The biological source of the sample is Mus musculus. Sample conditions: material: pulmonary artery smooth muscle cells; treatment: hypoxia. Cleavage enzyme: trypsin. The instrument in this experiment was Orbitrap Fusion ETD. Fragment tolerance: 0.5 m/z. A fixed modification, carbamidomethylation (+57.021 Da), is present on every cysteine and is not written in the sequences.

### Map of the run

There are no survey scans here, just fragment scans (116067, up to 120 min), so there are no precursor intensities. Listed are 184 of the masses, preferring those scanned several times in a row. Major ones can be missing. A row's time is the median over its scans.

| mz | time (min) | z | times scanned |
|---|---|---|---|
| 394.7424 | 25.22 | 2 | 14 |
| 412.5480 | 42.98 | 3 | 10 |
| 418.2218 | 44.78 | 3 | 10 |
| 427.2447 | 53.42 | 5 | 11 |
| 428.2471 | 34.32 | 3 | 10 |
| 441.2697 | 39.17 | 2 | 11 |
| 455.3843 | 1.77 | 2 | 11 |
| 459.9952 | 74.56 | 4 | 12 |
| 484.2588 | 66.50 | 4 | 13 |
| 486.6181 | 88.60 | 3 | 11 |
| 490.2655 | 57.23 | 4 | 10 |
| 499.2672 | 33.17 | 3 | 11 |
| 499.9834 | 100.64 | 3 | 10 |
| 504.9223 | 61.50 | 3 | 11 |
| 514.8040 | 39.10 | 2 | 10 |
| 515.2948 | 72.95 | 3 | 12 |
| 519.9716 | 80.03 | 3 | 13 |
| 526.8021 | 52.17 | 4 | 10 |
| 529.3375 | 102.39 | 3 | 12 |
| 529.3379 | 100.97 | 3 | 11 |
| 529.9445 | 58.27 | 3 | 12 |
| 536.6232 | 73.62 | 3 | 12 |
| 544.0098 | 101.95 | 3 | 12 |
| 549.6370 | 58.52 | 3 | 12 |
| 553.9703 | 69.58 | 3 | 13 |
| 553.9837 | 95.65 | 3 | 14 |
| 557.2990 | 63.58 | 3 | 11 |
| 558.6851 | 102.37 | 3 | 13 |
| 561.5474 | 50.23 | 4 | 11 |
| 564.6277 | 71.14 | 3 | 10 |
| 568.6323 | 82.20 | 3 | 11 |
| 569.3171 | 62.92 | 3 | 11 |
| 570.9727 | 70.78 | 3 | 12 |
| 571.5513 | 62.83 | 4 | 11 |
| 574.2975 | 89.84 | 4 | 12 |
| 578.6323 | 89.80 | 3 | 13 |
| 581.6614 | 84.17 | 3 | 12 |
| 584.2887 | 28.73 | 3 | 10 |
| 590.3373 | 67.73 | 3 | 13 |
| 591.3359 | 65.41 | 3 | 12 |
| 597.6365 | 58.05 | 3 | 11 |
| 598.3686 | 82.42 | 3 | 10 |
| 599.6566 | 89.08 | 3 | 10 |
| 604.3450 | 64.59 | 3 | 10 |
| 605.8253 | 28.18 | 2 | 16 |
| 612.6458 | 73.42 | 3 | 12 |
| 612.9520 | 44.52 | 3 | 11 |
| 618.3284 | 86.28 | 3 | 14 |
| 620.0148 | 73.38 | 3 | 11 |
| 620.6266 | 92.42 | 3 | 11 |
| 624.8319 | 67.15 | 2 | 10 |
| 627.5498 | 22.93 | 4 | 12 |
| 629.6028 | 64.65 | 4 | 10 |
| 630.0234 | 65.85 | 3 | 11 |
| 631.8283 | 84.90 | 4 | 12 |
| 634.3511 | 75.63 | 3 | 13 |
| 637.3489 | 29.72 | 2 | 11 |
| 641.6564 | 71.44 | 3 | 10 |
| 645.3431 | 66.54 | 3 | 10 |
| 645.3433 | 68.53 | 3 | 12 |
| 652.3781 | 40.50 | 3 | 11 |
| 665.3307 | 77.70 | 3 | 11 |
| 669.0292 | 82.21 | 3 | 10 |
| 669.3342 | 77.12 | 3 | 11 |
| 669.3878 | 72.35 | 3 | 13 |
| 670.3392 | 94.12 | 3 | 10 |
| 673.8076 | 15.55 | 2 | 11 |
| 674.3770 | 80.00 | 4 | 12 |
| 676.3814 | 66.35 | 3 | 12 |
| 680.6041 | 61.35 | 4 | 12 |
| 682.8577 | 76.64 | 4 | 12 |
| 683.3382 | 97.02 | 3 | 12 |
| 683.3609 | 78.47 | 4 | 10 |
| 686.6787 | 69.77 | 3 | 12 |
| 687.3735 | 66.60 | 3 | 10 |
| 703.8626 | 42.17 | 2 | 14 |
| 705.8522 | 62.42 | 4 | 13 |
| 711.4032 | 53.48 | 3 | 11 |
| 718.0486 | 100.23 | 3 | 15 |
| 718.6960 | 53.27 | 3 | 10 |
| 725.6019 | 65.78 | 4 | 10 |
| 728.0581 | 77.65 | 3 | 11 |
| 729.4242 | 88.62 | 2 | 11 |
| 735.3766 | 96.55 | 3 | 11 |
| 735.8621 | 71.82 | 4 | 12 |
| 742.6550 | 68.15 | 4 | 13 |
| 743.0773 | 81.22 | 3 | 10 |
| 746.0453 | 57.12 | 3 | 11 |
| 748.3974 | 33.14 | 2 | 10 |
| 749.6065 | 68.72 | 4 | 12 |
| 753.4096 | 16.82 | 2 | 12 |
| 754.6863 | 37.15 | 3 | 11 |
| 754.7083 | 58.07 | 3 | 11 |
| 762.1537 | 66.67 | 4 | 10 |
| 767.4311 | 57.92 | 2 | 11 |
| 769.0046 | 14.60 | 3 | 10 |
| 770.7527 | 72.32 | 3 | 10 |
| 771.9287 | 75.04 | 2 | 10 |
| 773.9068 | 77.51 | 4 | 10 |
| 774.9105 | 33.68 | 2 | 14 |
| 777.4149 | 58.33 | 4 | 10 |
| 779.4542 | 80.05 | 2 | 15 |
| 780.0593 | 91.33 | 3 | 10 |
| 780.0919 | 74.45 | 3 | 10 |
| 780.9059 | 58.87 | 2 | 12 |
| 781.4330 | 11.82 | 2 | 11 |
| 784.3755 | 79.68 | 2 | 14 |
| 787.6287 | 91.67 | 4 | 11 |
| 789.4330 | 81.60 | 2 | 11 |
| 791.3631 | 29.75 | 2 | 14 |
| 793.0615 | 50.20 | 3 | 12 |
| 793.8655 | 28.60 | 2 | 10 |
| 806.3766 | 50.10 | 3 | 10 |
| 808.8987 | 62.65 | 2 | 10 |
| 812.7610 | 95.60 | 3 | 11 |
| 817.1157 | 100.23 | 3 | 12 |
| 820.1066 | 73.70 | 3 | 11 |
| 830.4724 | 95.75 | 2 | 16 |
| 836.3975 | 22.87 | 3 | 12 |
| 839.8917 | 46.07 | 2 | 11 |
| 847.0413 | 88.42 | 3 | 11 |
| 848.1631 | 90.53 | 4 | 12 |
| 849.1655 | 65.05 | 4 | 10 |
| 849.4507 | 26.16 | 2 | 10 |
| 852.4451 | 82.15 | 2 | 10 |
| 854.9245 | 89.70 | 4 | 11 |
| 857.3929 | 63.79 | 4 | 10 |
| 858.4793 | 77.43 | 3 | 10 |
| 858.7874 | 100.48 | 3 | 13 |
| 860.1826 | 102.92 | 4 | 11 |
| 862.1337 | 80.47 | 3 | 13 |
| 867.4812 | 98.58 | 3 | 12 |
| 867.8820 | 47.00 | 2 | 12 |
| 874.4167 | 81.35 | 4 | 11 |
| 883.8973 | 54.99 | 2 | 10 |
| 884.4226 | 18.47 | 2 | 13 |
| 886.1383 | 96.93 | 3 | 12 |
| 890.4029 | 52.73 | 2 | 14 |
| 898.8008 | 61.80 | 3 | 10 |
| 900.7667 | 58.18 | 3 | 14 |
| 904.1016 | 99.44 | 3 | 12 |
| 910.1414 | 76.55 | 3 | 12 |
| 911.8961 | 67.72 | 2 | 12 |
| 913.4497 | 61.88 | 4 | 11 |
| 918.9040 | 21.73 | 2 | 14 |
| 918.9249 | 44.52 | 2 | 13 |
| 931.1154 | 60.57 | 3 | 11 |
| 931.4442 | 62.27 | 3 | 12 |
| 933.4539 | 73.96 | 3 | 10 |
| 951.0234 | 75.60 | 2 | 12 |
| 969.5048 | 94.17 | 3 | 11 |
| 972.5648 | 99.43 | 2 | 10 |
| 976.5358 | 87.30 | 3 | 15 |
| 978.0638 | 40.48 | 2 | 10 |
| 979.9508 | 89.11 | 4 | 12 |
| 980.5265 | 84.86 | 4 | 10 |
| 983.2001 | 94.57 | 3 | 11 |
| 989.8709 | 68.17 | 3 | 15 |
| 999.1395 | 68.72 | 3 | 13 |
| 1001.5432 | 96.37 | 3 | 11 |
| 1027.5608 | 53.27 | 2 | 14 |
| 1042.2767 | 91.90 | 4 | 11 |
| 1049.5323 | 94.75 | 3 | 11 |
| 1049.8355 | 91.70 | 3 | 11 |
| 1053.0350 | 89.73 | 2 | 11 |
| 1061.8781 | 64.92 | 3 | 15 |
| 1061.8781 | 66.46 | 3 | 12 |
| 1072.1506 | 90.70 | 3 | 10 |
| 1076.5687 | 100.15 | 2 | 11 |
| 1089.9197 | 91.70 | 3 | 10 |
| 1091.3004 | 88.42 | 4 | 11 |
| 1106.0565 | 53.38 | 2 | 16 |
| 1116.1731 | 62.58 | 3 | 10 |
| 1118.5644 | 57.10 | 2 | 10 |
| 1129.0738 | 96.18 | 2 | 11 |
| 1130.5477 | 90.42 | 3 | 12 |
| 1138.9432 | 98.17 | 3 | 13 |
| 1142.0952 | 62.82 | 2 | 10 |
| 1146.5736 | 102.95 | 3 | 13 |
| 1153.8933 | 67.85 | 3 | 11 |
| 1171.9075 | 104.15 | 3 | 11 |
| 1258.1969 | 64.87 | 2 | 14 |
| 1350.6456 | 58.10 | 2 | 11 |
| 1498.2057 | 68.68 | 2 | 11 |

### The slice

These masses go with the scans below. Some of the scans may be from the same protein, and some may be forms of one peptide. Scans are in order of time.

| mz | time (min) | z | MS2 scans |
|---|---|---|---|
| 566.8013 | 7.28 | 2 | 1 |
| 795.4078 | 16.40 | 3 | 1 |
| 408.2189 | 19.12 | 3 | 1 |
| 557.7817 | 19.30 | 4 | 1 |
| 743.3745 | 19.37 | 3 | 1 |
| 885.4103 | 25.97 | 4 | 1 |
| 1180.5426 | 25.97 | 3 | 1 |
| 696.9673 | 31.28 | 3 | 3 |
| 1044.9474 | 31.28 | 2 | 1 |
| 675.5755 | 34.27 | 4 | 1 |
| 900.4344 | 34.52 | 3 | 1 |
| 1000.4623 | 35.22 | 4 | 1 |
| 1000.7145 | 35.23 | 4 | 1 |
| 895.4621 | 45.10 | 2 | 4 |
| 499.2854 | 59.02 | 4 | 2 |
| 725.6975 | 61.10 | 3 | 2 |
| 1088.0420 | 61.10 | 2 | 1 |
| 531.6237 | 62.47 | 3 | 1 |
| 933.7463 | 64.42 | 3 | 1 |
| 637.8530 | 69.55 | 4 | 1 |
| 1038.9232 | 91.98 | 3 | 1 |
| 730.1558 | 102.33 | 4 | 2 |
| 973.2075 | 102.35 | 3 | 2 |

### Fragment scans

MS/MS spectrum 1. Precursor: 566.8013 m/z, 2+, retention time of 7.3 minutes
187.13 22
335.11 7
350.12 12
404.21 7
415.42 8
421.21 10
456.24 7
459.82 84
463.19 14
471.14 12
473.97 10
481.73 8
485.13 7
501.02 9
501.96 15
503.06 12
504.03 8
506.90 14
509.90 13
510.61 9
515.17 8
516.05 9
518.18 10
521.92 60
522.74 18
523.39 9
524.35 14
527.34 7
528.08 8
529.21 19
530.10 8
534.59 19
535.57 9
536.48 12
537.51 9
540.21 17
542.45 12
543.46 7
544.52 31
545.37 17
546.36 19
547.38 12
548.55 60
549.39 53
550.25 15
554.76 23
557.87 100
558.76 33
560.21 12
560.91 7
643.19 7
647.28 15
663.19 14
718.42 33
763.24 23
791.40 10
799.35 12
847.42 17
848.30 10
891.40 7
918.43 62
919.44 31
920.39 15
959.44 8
ID: TIAEANEKTR (99%)
Protein: Laminin subunit gamma-1 (Lamc1, P02468)
Peak labels: {"187.13": "a2", "404.21": "y3", "459.82": "y8^2", "515.17": "y4-H2O", "557.87": "parent-H2O^2", "647.28": "y5", "718.42": "y6", "847.42": "y7", "848.30": "y7 M+1", "918.43": "y8", "919.44": "y8 M+1"}

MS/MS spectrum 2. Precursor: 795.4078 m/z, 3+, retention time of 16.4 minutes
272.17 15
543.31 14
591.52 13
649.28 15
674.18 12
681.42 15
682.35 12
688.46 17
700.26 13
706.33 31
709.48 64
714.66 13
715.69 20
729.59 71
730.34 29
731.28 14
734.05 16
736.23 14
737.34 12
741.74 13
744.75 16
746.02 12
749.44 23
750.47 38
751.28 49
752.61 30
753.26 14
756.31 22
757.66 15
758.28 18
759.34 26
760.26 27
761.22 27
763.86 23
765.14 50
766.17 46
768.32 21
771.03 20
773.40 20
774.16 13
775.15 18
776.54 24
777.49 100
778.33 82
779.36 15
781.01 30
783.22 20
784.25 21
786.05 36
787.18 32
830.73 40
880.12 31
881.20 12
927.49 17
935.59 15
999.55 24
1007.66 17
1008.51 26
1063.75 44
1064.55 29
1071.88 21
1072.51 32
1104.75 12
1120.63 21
ID: LKQQQVSDHISQPYGSEQRR (90%)
Protein: Interleukin-6 receptor subunit beta (Il6st, Q00560)
Peak labels: {"729.59": "y12^2", "830.73": "y14^2", "880.12": "y15^2", "927.49": "b8", "1072.51": "y18^2", "1120.63": "y9"}

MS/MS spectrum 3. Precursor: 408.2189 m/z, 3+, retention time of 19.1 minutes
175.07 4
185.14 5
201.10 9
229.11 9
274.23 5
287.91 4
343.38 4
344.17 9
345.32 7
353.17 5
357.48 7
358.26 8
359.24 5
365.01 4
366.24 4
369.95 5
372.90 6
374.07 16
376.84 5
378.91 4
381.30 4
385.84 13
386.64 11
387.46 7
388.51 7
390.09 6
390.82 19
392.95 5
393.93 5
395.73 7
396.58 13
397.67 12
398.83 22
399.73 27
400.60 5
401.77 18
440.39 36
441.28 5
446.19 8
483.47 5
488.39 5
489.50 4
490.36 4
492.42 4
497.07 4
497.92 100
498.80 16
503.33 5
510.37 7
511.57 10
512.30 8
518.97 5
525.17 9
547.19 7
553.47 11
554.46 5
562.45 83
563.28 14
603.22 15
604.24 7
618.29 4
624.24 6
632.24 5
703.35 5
ID: VEDNRVSLYK (95%)
Protein: Dimethylaniline monooxygenase [N-oxide-forming] 2 (Fmo2, Q8K2I3)
Peak labels: {"201.10": "a2", "229.11": "b2", "344.17": "b3", "440.39": "y7^2", "497.92": "y8^2", "510.37": "y4", "553.47": "y9-H2O^2", "562.45": "y9^2"}

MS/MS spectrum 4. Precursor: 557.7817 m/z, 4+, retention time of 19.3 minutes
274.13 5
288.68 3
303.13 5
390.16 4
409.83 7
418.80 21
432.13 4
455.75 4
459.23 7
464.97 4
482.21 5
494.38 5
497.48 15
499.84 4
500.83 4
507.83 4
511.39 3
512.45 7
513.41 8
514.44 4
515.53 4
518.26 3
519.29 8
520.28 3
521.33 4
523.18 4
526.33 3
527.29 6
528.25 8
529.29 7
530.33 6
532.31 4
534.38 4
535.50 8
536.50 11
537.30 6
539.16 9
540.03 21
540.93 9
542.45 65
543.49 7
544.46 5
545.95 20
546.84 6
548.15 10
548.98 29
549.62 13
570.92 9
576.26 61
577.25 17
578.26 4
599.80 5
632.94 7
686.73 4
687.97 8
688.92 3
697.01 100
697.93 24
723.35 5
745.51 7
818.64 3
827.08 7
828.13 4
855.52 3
ID: LKQQQVSDHISQPYGSEQR (99%)
Protein: Interleukin-6 receptor subunit beta (Il6st, Q00560)
Peak labels: {"303.13": "y2", "418.80": "y7^2", "432.13": "y3", "497.48": "b13^3", "519.29": "y4", "520.28": "y4 M+1", "570.92": "b15^3", "576.26": "y5", "577.25": "y5 M+1", "687.97": "b12-H2O^2", "697.01": "b12^2"}

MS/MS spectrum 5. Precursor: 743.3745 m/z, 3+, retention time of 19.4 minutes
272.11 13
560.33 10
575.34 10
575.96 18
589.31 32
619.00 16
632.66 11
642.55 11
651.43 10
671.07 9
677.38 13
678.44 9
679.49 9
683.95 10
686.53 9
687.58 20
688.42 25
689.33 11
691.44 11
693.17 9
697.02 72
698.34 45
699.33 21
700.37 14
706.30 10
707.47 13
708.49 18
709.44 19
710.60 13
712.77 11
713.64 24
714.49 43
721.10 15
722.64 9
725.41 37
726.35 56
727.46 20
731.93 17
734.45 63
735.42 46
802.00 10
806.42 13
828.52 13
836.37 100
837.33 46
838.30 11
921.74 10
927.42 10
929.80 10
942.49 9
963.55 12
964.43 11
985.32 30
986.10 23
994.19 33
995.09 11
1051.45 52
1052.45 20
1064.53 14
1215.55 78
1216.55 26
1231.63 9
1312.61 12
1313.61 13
Against scan 2, the neutral mass is about 156.10 Da lighter. Shared peaks include scan 2's b8. Shifted by that mass, divided by the ion's charge: that scan's y12^2 to 651.43 (y11^2 here), y15^2 to 802.00 (y14^2 here), y18^2 to 994.19 (y17^2 here).
ID: LKQQQVSDHISQPYGSEQR (99%)
Protein: Interleukin-6 receptor subunit beta (Il6st, Q00560)
Peak labels: {"589.31": "b10^2", "651.43": "y11^2", "697.02": "b12^2", "707.47": "b6-H2O", "725.41": "b6", "802.00": "y14^2", "836.37": "y7", "837.33": "y7 M+1", "927.42": "b8", "929.80": "y16^2", "963.55": "b17^2", "994.19": "y17^2", "1051.45": "y9", "1052.45": "y9 M+1", "1064.53": "b9"}

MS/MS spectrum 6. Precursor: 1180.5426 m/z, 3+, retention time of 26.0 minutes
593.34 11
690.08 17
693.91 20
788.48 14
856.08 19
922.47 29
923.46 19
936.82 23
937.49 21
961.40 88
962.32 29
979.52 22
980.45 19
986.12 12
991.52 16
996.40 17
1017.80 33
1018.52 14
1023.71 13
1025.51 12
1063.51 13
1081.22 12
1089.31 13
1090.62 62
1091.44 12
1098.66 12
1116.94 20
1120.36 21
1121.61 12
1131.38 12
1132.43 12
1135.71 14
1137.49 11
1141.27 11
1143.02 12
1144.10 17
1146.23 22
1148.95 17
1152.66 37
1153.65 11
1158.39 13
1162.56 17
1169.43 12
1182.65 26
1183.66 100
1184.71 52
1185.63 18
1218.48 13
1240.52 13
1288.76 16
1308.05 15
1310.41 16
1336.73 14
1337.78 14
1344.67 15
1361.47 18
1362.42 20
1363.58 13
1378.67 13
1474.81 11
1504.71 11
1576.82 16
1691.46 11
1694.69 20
ID: GGMTEAAQTDKQCGQMPATATTAAAQPPTAHGPER selected as M+1 (80%)
Protein: BAG family molecular chaperone regulator 3 (Bag3, Q9JLV1), if the peptide is right
Peak labels: {"690.08": "b13^2", "788.48": "y16^2", "961.40": "y9", "1017.80": "b20^2", "1081.22": "y22^2", "1090.62": "b11", "1091.44": "b11 M+1", "1098.66": "y32^3", "1218.48": "b12", "1361.47": "b13-NH3", "1378.67": "b13", "1504.71": "y15", "1694.69": "b16"}

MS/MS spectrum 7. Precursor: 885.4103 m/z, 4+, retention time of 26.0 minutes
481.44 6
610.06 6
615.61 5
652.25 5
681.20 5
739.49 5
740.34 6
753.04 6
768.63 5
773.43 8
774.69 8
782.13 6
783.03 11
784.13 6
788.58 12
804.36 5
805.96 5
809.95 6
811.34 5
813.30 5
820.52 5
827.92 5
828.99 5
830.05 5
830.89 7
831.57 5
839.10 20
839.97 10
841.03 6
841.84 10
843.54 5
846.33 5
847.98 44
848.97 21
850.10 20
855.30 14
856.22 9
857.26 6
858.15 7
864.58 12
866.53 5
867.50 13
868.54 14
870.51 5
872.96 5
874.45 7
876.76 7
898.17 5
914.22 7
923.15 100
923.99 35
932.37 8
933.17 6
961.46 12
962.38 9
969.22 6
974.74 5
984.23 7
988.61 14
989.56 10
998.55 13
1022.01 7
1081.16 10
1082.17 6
ID: GGMTEAAQTDKQCGQMPATATTAAAQPPTAHGPER (90%)
Protein: BAG family molecular chaperone regulator 3 (Bag3, Q9JLV1)
Peak labels: {"788.58": "y16^2", "839.10": "y17^2", "847.98": "b16^2", "864.58": "y8", "874.45": "y18^2", "923.15": "y19^2", "961.46": "y9", "988.61": "y20^2", "1081.16": "y22^2"}

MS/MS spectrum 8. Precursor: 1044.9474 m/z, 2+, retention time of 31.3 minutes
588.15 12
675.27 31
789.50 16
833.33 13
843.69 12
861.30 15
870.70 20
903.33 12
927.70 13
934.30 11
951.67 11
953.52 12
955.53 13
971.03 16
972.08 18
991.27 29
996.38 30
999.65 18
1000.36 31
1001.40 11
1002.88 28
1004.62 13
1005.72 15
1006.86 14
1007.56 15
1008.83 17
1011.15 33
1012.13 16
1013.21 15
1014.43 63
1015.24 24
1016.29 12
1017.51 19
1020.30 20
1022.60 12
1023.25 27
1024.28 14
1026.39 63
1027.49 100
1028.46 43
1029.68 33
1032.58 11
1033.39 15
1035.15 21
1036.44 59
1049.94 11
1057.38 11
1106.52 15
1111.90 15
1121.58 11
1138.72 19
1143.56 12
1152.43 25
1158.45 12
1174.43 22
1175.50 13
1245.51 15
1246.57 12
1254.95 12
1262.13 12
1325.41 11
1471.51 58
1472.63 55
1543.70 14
ID: QNCSQPEACPEISHFER (90%)
Protein: Interleukin-6 receptor subunit beta (Il6st, Q00560)
Peak labels: {"588.15": "y4", "675.27": "y5", "1014.43": "y8", "1015.24": "y8 M+1", "1057.38": "b9-H2O", "1174.43": "y9", "1175.50": "y9 M+1", "1245.51": "y10", "1246.57": "y10 M+1", "1471.51": "y12", "1472.63": "y12 M+1"}

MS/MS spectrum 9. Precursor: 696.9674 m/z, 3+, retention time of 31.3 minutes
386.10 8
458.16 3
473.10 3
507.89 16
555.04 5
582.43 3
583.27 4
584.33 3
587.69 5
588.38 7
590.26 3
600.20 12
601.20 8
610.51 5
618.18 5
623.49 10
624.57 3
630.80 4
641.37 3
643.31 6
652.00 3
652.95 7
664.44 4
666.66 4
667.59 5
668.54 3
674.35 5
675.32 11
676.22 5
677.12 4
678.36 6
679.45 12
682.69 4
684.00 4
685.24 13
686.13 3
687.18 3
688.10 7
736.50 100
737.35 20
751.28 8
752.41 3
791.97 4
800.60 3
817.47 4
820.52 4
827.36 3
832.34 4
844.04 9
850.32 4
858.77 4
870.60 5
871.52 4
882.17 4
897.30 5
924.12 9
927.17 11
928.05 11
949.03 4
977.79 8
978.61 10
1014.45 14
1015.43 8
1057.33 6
ID: QNCSQPEACPEISHFER (99%)
Protein: Interleukin-6 receptor subunit beta (Il6st, Q00560)
Peak labels: {"386.10": "b3-NH3", "507.89": "y8^2", "600.20": "b5-H2O", "618.18": "b5", "623.49": "y10^2", "675.32": "y5", "676.22": "y5 M+1", "736.50": "y12^2", "751.28": "b13^2", "844.04": "y14^2", "924.12": "y15^2", "1014.45": "y8", "1015.43": "y8 M+1"}

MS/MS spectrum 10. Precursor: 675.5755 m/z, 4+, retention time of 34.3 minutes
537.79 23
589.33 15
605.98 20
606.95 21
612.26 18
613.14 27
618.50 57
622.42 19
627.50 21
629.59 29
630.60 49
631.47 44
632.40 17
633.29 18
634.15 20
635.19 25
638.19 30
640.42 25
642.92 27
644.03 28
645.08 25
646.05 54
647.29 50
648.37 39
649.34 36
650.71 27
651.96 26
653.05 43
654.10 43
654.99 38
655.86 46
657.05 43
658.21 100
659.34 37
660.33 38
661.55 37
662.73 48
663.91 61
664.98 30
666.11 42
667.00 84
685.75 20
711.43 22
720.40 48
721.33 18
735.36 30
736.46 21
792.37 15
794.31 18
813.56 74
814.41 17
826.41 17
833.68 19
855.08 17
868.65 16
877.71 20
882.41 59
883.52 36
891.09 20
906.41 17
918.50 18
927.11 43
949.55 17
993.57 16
ID: KRPDFASSGQWEVYTQSN[Deamidated]GKEQR (60%) / KRPDFASSGQWEVYTQSNGKEQ[Deamidated]R (30%) / KRPDFASSGQWEVYTQ[Deamidated]SNGKEQR (5%)
Too few site-determining ions to place the modification firmly.
Protein: Dimethylaniline monooxygenase [N-oxide-forming] 2 (Fmo2, Q8K2I3)
Peak labels for the leading candidate: {"537.79": "b10^2", "655.86": "y11^2", "720.40": "y12^2", "813.56": "y13^2", "826.41": "b14^2", "877.71": "y14^2", "949.55": "y16^2"}

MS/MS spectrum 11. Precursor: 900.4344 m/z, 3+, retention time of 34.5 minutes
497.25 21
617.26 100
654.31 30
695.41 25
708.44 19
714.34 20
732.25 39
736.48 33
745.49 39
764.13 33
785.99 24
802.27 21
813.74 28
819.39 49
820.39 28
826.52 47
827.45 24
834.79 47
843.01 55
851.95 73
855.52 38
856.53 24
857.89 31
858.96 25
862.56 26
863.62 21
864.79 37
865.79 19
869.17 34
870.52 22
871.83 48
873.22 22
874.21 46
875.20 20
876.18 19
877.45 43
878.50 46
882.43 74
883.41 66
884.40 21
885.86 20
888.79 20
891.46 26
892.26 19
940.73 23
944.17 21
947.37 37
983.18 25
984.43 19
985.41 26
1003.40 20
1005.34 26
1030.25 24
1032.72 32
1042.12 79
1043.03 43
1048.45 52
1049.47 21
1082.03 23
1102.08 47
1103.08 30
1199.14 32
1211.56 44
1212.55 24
ID: KRPDFASSGQWEVYTQSN[Deamidated]GKEQR (98%)
Protein: Dimethylaniline monooxygenase [N-oxide-forming] 2 (Fmo2, Q8K2I3)
Peak labels: {"497.25": "b4", "617.26": "y5", "695.41": "b12^2", "714.34": "y6-H2O or b19^3", "732.25": "y6", "802.27": "b7 or y7-NH3", "819.39": "y7", "820.39": "y7 M+1", "826.52": "b14^2", "857.89": "y22^3", "947.37": "y8", "1042.12": "b18^2", "1048.45": "y9", "1049.47": "y9 M+1", "1102.08": "y19^2", "1199.14": "b21^2", "1211.56": "y10", "1212.55": "y10 M+1"}

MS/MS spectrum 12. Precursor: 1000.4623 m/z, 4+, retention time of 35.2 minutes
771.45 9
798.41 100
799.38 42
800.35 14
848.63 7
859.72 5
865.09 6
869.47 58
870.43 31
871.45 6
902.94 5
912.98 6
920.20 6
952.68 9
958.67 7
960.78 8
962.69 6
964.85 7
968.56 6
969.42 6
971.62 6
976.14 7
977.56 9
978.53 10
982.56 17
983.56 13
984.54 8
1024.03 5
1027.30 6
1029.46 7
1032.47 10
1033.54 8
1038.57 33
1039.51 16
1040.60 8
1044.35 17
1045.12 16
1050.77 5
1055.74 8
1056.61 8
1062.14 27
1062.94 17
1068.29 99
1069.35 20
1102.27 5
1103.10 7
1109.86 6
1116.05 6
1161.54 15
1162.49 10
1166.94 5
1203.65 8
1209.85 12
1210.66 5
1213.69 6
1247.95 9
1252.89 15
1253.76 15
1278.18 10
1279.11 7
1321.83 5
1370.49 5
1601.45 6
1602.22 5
ID: YEVSKSEMENQEQIEESKEQESSSGGSLAPTVQEPK (90%)
Protein: Protein disulfide-isomerase TMX3 (Tmx3, Q8BXZ1)
Peak labels: {"798.41": "y7", "799.38": "y7 M+1", "869.47": "y8", "870.43": "y8 M+1", "912.98": "b15^2", "977.56": "b16^2 or b26^3", "982.56": "y9", "983.56": "y9 M+1", "1044.35": "b28^3", "1068.29": "b29^3", "1213.69": "b20^2", "1278.18": "b21^2", "1321.83": "b22^2", "1601.45": "b29^2"}

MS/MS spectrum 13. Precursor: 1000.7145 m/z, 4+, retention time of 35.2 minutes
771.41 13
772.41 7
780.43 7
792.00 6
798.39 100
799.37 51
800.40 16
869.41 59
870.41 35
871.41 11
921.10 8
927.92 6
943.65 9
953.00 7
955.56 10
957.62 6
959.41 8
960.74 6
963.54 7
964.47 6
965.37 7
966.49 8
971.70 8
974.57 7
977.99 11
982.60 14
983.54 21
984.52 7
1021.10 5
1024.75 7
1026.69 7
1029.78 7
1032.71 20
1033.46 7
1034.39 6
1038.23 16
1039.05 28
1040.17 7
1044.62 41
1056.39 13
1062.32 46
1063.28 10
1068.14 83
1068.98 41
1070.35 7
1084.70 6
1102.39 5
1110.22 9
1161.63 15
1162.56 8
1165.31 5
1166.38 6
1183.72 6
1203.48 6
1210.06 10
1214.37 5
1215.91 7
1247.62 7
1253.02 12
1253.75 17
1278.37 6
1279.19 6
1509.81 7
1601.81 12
ID: YEVSKSEMENQEQIEESKEQESSSGGSLAPTVQEPK selected as M+1 (75%)
Protein: Protein disulfide-isomerase TMX3 (Tmx3, Q8BXZ1), if the peptide is right
Peak labels: {"780.43": "y7-H2O", "798.39": "y7", "799.37": "y7 M+1", "869.41": "y8", "870.41": "y8 M+1", "982.60": "y9", "1068.14": "b29^3", "1183.72": "y12", "1253.75": "y13-NH3"}

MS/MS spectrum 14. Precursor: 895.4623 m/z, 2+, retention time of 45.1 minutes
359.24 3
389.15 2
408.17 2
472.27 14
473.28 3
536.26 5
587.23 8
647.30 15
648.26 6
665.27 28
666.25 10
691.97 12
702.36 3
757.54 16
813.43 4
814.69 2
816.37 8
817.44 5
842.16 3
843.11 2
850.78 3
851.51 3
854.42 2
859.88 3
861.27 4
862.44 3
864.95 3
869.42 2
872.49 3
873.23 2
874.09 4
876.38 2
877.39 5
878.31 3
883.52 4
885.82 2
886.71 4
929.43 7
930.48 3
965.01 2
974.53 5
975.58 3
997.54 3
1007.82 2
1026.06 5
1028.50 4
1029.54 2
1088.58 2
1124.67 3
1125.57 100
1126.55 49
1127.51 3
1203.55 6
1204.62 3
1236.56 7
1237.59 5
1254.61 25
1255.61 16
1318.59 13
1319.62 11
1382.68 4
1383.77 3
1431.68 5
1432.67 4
ID: YLMKEPVLNDDLPSR (99%)
Protein: Dimethylaniline monooxygenase [N-oxide-forming] 2 (Fmo2, Q8K2I3)
Peak labels: {"359.24": "y3", "408.17": "b3", "472.27": "y4", "473.28": "y4 M+1", "536.26": "b4", "587.23": "y5", "647.30": "b5-H2O", "665.27": "b5", "666.25": "b5 M+1", "691.97": "y12^2", "702.36": "y6", "757.54": "y13^2", "816.37": "y7", "817.44": "y7 M+1", "929.43": "y8", "930.48": "y8 M+1", "974.53": "b8", "975.58": "b8 M+1", "1028.50": "y9", "1029.54": "y9 M+1", "1088.58": "b9", "1125.57": "y10", "1126.55": "y10 M+1", "1203.55": "b10", "1204.62": "b10 M+1", "1236.56": "y11-H2O", "1254.61": "y11", "1255.61": "y11 M+1", "1318.59": "b11", "1319.62": "b11 M+1", "1382.68": "y12", "1383.77": "y12 M+1", "1431.68": "b12", "1432.67": "b12 M+1"}

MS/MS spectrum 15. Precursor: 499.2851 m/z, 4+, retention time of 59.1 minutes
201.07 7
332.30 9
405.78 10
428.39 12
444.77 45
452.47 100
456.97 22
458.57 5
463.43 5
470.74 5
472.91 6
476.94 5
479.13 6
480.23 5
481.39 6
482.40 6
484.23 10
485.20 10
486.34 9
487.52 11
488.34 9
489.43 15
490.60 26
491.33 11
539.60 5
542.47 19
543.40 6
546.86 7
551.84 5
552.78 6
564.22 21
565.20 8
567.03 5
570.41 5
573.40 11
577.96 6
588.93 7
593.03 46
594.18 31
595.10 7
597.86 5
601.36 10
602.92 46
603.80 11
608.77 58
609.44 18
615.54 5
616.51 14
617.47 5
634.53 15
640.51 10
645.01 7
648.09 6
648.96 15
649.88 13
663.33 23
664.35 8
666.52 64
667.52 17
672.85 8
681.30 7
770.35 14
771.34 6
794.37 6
ID: VAPAPAGVFTDIPISNIRR (99%)
Protein: Dihydrolipoyllysine-residue acetyltransferase component of pyruvate dehydrogenase complex, mitochondrial (Dlat, Q8BMF4)
Peak labels: {"405.78": "b9^2", "428.39": "y7^2", "444.77": "y11^3", "542.47": "y9^2", "564.22": "b7", "565.20": "b7 M+1", "593.03": "y10^2", "608.77": "y17^3", "663.33": "b8", "664.35": "b8 M+1", "666.52": "y11^2"}

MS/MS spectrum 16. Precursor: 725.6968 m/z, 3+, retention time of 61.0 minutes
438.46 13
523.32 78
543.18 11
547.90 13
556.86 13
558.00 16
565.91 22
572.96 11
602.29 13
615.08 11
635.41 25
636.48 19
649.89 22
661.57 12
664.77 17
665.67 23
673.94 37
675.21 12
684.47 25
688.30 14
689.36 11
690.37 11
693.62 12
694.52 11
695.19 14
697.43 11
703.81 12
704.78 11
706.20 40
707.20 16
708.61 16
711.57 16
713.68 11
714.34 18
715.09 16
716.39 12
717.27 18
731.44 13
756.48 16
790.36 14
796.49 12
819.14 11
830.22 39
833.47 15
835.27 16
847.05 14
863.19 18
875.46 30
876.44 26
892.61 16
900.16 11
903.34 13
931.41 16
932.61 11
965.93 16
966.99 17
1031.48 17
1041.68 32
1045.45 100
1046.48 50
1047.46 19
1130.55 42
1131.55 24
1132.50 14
ID: TKDASTWIQVPLEDTMSPR (90%)
Protein: Interleukin-6 receptor subunit beta (Il6st, Q00560)
Peak labels: {"523.32": "y9^2", "565.91": "b10^2", "572.96": "y10^2", "688.30": "y6-H2O", "693.62": "y12^2", "706.20": "y6", "707.20": "y6 M+1", "790.36": "b7", "835.27": "y7", "903.34": "b8", "931.41": "y8-NH3", "932.61": "y8-NH3 M+1", "1031.48": "b9", "1045.45": "y9", "1046.48": "y9 M+1", "1130.55": "b10", "1131.55": "b10 M+1"}

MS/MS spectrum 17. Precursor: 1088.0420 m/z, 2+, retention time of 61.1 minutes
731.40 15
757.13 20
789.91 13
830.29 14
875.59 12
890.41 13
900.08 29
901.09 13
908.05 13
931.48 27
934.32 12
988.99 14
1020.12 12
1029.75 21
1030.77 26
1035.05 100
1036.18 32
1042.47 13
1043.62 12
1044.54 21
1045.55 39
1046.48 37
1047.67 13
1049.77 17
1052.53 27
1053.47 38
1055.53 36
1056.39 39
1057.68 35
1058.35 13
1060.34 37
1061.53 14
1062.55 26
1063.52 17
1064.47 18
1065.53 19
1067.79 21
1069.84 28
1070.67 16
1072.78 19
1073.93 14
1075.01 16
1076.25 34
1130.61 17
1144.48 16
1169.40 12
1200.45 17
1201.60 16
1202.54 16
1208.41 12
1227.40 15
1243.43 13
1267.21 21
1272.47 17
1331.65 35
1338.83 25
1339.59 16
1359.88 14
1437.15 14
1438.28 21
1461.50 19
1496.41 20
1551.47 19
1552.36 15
ID: TKDASTWIQVPLEDTMSPR (90%)
Protein: Interleukin-6 receptor subunit beta (Il6st, Q00560)
Peak labels: {"1045.55": "y9", "1130.61": "b10", "1144.48": "y10", "1272.47": "y11"}

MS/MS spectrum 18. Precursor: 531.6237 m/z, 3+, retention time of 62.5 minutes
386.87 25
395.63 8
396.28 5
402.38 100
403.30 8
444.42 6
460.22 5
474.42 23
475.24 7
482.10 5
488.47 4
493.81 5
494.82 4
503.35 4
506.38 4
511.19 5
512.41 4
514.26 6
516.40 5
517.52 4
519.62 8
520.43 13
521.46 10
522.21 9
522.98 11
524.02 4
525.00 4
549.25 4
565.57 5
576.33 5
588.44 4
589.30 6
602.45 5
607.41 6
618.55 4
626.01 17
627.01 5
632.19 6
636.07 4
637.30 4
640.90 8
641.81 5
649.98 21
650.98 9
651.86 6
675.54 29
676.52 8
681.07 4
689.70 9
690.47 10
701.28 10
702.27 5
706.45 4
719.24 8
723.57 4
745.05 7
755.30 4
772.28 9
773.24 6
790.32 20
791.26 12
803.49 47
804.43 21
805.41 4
ID: TLQSSDSAPVSFLLK (99%)
Protein: Dimethylaniline monooxygenase [N-oxide-forming] 2 (Fmo2, Q8K2I3)
Peak labels: {"386.87": "b8-H2O^2", "402.38": "y7^2", "520.43": "y4", "607.41": "y5", "626.01": "y12^2", "632.19": "b6", "689.70": "y13^2", "701.28": "b7-H2O", "702.27": "b7-H2O M+1", "706.45": "y6", "719.24": "b7", "772.28": "b8-H2O", "773.24": "b8-H2O M+1", "790.32": "b8", "791.26": "b8 M+1", "803.49": "y7", "804.43": "y7 M+1"}

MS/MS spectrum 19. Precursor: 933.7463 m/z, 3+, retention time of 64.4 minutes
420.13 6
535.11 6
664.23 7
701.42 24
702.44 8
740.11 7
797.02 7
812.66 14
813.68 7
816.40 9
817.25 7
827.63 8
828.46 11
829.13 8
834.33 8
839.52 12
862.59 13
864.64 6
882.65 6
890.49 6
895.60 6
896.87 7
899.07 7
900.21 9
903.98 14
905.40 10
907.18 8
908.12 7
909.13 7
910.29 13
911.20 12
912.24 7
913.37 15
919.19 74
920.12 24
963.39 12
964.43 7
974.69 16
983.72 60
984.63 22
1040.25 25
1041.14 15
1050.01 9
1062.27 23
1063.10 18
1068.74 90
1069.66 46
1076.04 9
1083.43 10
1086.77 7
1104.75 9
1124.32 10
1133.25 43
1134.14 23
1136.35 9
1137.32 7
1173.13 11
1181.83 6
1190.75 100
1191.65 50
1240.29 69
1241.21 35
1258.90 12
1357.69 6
ID: CCVDEGLEPTCFERTEDIGGLWR (90%)
Protein: Dimethylaniline monooxygenase [N-oxide-forming] 2 (Fmo2, Q8K2I3)
Peak labels: {"420.13": "b3", "535.11": "b4", "664.23": "b5", "701.42": "y6", "702.44": "y6 M+1", "740.11": "y12^2", "816.40": "y7", "834.33": "b7", "919.19": "y15^2", "963.39": "b8", "964.43": "b8 M+1", "974.69": "y16-H2O^2", "983.72": "y16^2", "1040.25": "y17^2", "1050.01": "b17^2", "1068.74": "y18^2", "1133.25": "y19^2", "1190.75": "y20^2", "1240.29": "y21^2"}

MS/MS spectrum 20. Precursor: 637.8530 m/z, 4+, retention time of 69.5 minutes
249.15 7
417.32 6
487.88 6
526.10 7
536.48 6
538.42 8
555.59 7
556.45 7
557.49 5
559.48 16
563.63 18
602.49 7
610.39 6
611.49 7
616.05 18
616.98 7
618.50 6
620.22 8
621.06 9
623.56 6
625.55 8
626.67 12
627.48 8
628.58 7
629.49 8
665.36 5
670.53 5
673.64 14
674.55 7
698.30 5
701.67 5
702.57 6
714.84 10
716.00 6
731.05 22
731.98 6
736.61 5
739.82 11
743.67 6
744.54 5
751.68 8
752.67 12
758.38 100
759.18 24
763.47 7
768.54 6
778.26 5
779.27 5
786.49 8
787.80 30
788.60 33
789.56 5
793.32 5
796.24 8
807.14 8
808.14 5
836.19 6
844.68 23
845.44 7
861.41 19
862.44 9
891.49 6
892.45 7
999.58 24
ID: YLMKEPVLNDDLPSRLLYGAIK (99%)
Protein: Dimethylaniline monooxygenase [N-oxide-forming] 2 (Fmo2, Q8K2I3)
Peak labels: {"249.15": "a2", "559.48": "y10^2", "563.63": "y15^3", "616.05": "y11^2", "665.36": "b5", "673.64": "y12^2", "731.05": "y13^2", "758.38": "y20^3", "787.80": "y14^2", "844.68": "y15^2", "861.41": "b7", "862.44": "b7 M+1", "999.58": "b17^2"}

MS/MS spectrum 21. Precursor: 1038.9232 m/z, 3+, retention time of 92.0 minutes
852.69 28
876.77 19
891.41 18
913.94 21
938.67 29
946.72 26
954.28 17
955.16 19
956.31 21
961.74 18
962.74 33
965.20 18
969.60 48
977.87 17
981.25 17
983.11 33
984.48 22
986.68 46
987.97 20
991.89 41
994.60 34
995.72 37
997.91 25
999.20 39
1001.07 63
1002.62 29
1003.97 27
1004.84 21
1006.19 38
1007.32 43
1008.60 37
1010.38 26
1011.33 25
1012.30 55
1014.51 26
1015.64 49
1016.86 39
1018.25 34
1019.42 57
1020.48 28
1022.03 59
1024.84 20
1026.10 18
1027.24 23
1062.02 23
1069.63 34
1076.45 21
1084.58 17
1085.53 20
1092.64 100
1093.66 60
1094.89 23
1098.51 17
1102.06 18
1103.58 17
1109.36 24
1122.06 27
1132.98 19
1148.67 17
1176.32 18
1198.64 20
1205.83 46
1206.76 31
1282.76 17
ID: NDEELNKLLGGVTIAQGGVLPNIQAVLLPK selected as M+1 (35%)
Protein: Histone H2AX (H2ax, P27661) (or a close relative), if the peptide is right
Peak labels: {"955.16": "b19^2", "994.60": "y20^2", "995.72": "y9", "1069.63": "b9", "1092.64": "y10", "1093.66": "y10 M+1", "1205.83": "y11", "1206.76": "y11 M+1", "1282.76": "b12"}

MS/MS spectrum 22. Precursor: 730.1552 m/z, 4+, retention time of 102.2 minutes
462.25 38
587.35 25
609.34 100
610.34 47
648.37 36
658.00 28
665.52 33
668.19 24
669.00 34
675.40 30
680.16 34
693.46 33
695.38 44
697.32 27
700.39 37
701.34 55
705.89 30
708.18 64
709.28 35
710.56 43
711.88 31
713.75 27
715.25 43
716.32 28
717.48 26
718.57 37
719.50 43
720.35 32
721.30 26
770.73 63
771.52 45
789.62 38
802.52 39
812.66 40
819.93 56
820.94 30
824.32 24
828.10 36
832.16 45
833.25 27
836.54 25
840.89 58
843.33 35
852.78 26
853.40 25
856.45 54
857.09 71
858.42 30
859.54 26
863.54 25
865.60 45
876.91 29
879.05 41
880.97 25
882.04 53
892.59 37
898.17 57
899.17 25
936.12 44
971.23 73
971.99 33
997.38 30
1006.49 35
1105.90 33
ID: ILVVGIGNSAADIASELSKTAAQVFVSTR (90%)
Protein: Dimethylaniline monooxygenase [N-oxide-forming] 2 (Fmo2, Q8K2I3)
Peak labels: {"462.25": "y4", "609.34": "y5", "610.34": "y5 M+1", "812.66": "y15^2 or b17^2", "836.54": "y7", "853.40": "b9", "1105.90": "b23^2"}

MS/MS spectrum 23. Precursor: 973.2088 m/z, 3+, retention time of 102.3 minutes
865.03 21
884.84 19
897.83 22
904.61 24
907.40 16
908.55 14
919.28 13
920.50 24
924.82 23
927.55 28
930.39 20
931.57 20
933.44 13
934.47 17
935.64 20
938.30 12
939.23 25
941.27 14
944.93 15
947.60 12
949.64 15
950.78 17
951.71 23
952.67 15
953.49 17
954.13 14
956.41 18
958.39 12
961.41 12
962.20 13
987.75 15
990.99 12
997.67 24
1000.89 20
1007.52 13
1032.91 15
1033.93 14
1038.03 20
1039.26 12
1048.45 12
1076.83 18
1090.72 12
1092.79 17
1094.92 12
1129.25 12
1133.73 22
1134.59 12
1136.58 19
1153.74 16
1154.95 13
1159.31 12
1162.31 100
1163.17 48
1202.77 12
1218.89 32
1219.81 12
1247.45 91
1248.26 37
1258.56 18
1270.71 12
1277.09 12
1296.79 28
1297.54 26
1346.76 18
ID: ILVVGIGNSAADIASELSKTAAQVFVSTR (90%)
Protein: Dimethylaniline monooxygenase [N-oxide-forming] 2 (Fmo2, Q8K2I3)
Peak labels: {"904.61": "y17^2", "907.40": "y8", "1076.83": "y21^2", "1133.73": "y22^2", "1162.31": "y23^2", "1218.89": "y24^2", "1247.45": "y25^2", "1296.79": "y26^2"}

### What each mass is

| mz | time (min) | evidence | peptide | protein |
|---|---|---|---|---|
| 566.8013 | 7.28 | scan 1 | TIAEANEKTR | Lamc1 |
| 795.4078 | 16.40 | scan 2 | LKQQQVSDHISQPYGSEQRR | Il6st |
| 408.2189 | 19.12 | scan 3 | VEDNRVSLYK | Fmo2 |
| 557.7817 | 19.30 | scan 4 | LKQQQVSDHISQPYGSEQR | Il6st |
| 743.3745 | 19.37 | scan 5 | LKQQQVSDHISQPYGSEQR | Il6st |
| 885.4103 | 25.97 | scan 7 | GGMTEAAQTDKQCGQMPATATTAAAQPPTAHGPER | Bag3 |
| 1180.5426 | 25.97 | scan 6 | GGMTEAAQTDKQCGQMPATATTAAAQPPTAHGPER selected as M+1 (uncertain) | Bag3, if the peptide is right |
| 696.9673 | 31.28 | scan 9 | QNCSQPEACPEISHFER | Il6st |
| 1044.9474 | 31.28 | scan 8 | QNCSQPEACPEISHFER | Il6st |
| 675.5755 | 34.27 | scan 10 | KRPDFASSGQWEVYTQSN[Deamidated]GKEQR (site uncertain) | Fmo2 |
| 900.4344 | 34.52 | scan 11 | KRPDFASSGQWEVYTQSN[Deamidated]GKEQR | Fmo2 |
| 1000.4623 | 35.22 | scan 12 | YEVSKSEMENQEQIEESKEQESSSGGSLAPTVQEPK | Tmx3 |
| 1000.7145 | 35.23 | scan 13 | YEVSKSEMENQEQIEESKEQESSSGGSLAPTVQEPK selected as M+1 (uncertain) | Tmx3, if the peptide is right |
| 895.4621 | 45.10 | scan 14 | YLMKEPVLNDDLPSR | Fmo2 |
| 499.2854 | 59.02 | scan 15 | VAPAPAGVFTDIPISNIRR | Dlat |
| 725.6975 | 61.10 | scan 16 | TKDASTWIQVPLEDTMSPR | Il6st |
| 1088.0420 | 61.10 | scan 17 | TKDASTWIQVPLEDTMSPR | Il6st |
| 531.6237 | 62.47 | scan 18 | TLQSSDSAPVSFLLK | Fmo2 |
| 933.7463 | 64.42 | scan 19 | CCVDEGLEPTCFERTEDIGGLWR | Fmo2 |
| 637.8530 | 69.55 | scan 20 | YLMKEPVLNDDLPSRLLYGAIK | Fmo2 |
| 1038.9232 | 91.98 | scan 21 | NDEELNKLLGGVTIAQGGVLPNIQAVLLPK selected as M+1 (only a guess) | H2ax (or a close relative), if the peptide is right |
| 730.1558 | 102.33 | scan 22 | ILVVGIGNSAADIASELSKTAAQVFVSTR | Fmo2 |
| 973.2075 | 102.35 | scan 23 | ILVVGIGNSAADIASELSKTAAQVFVSTR | Fmo2 |

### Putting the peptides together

- Scans 2, 4, 5, 8, 9, 16 and 17: 4 peptides of Interleukin-6 receptor subunit beta (Il6st, Q00560). These scans cover residues 261-279, 815-831 and 846-865 of its 917 residues.
- Scans 3, 10, 11, 14, 18, 19, 20, 22 and 23: 7 peptides of Dimethylaniline monooxygenase [N-oxide-forming] 2 (Fmo2, Q8K2I3). These scans cover residues 20-42, 115-137, 187-215, 277-298, 345-354 and 503-517 of its 535 residues.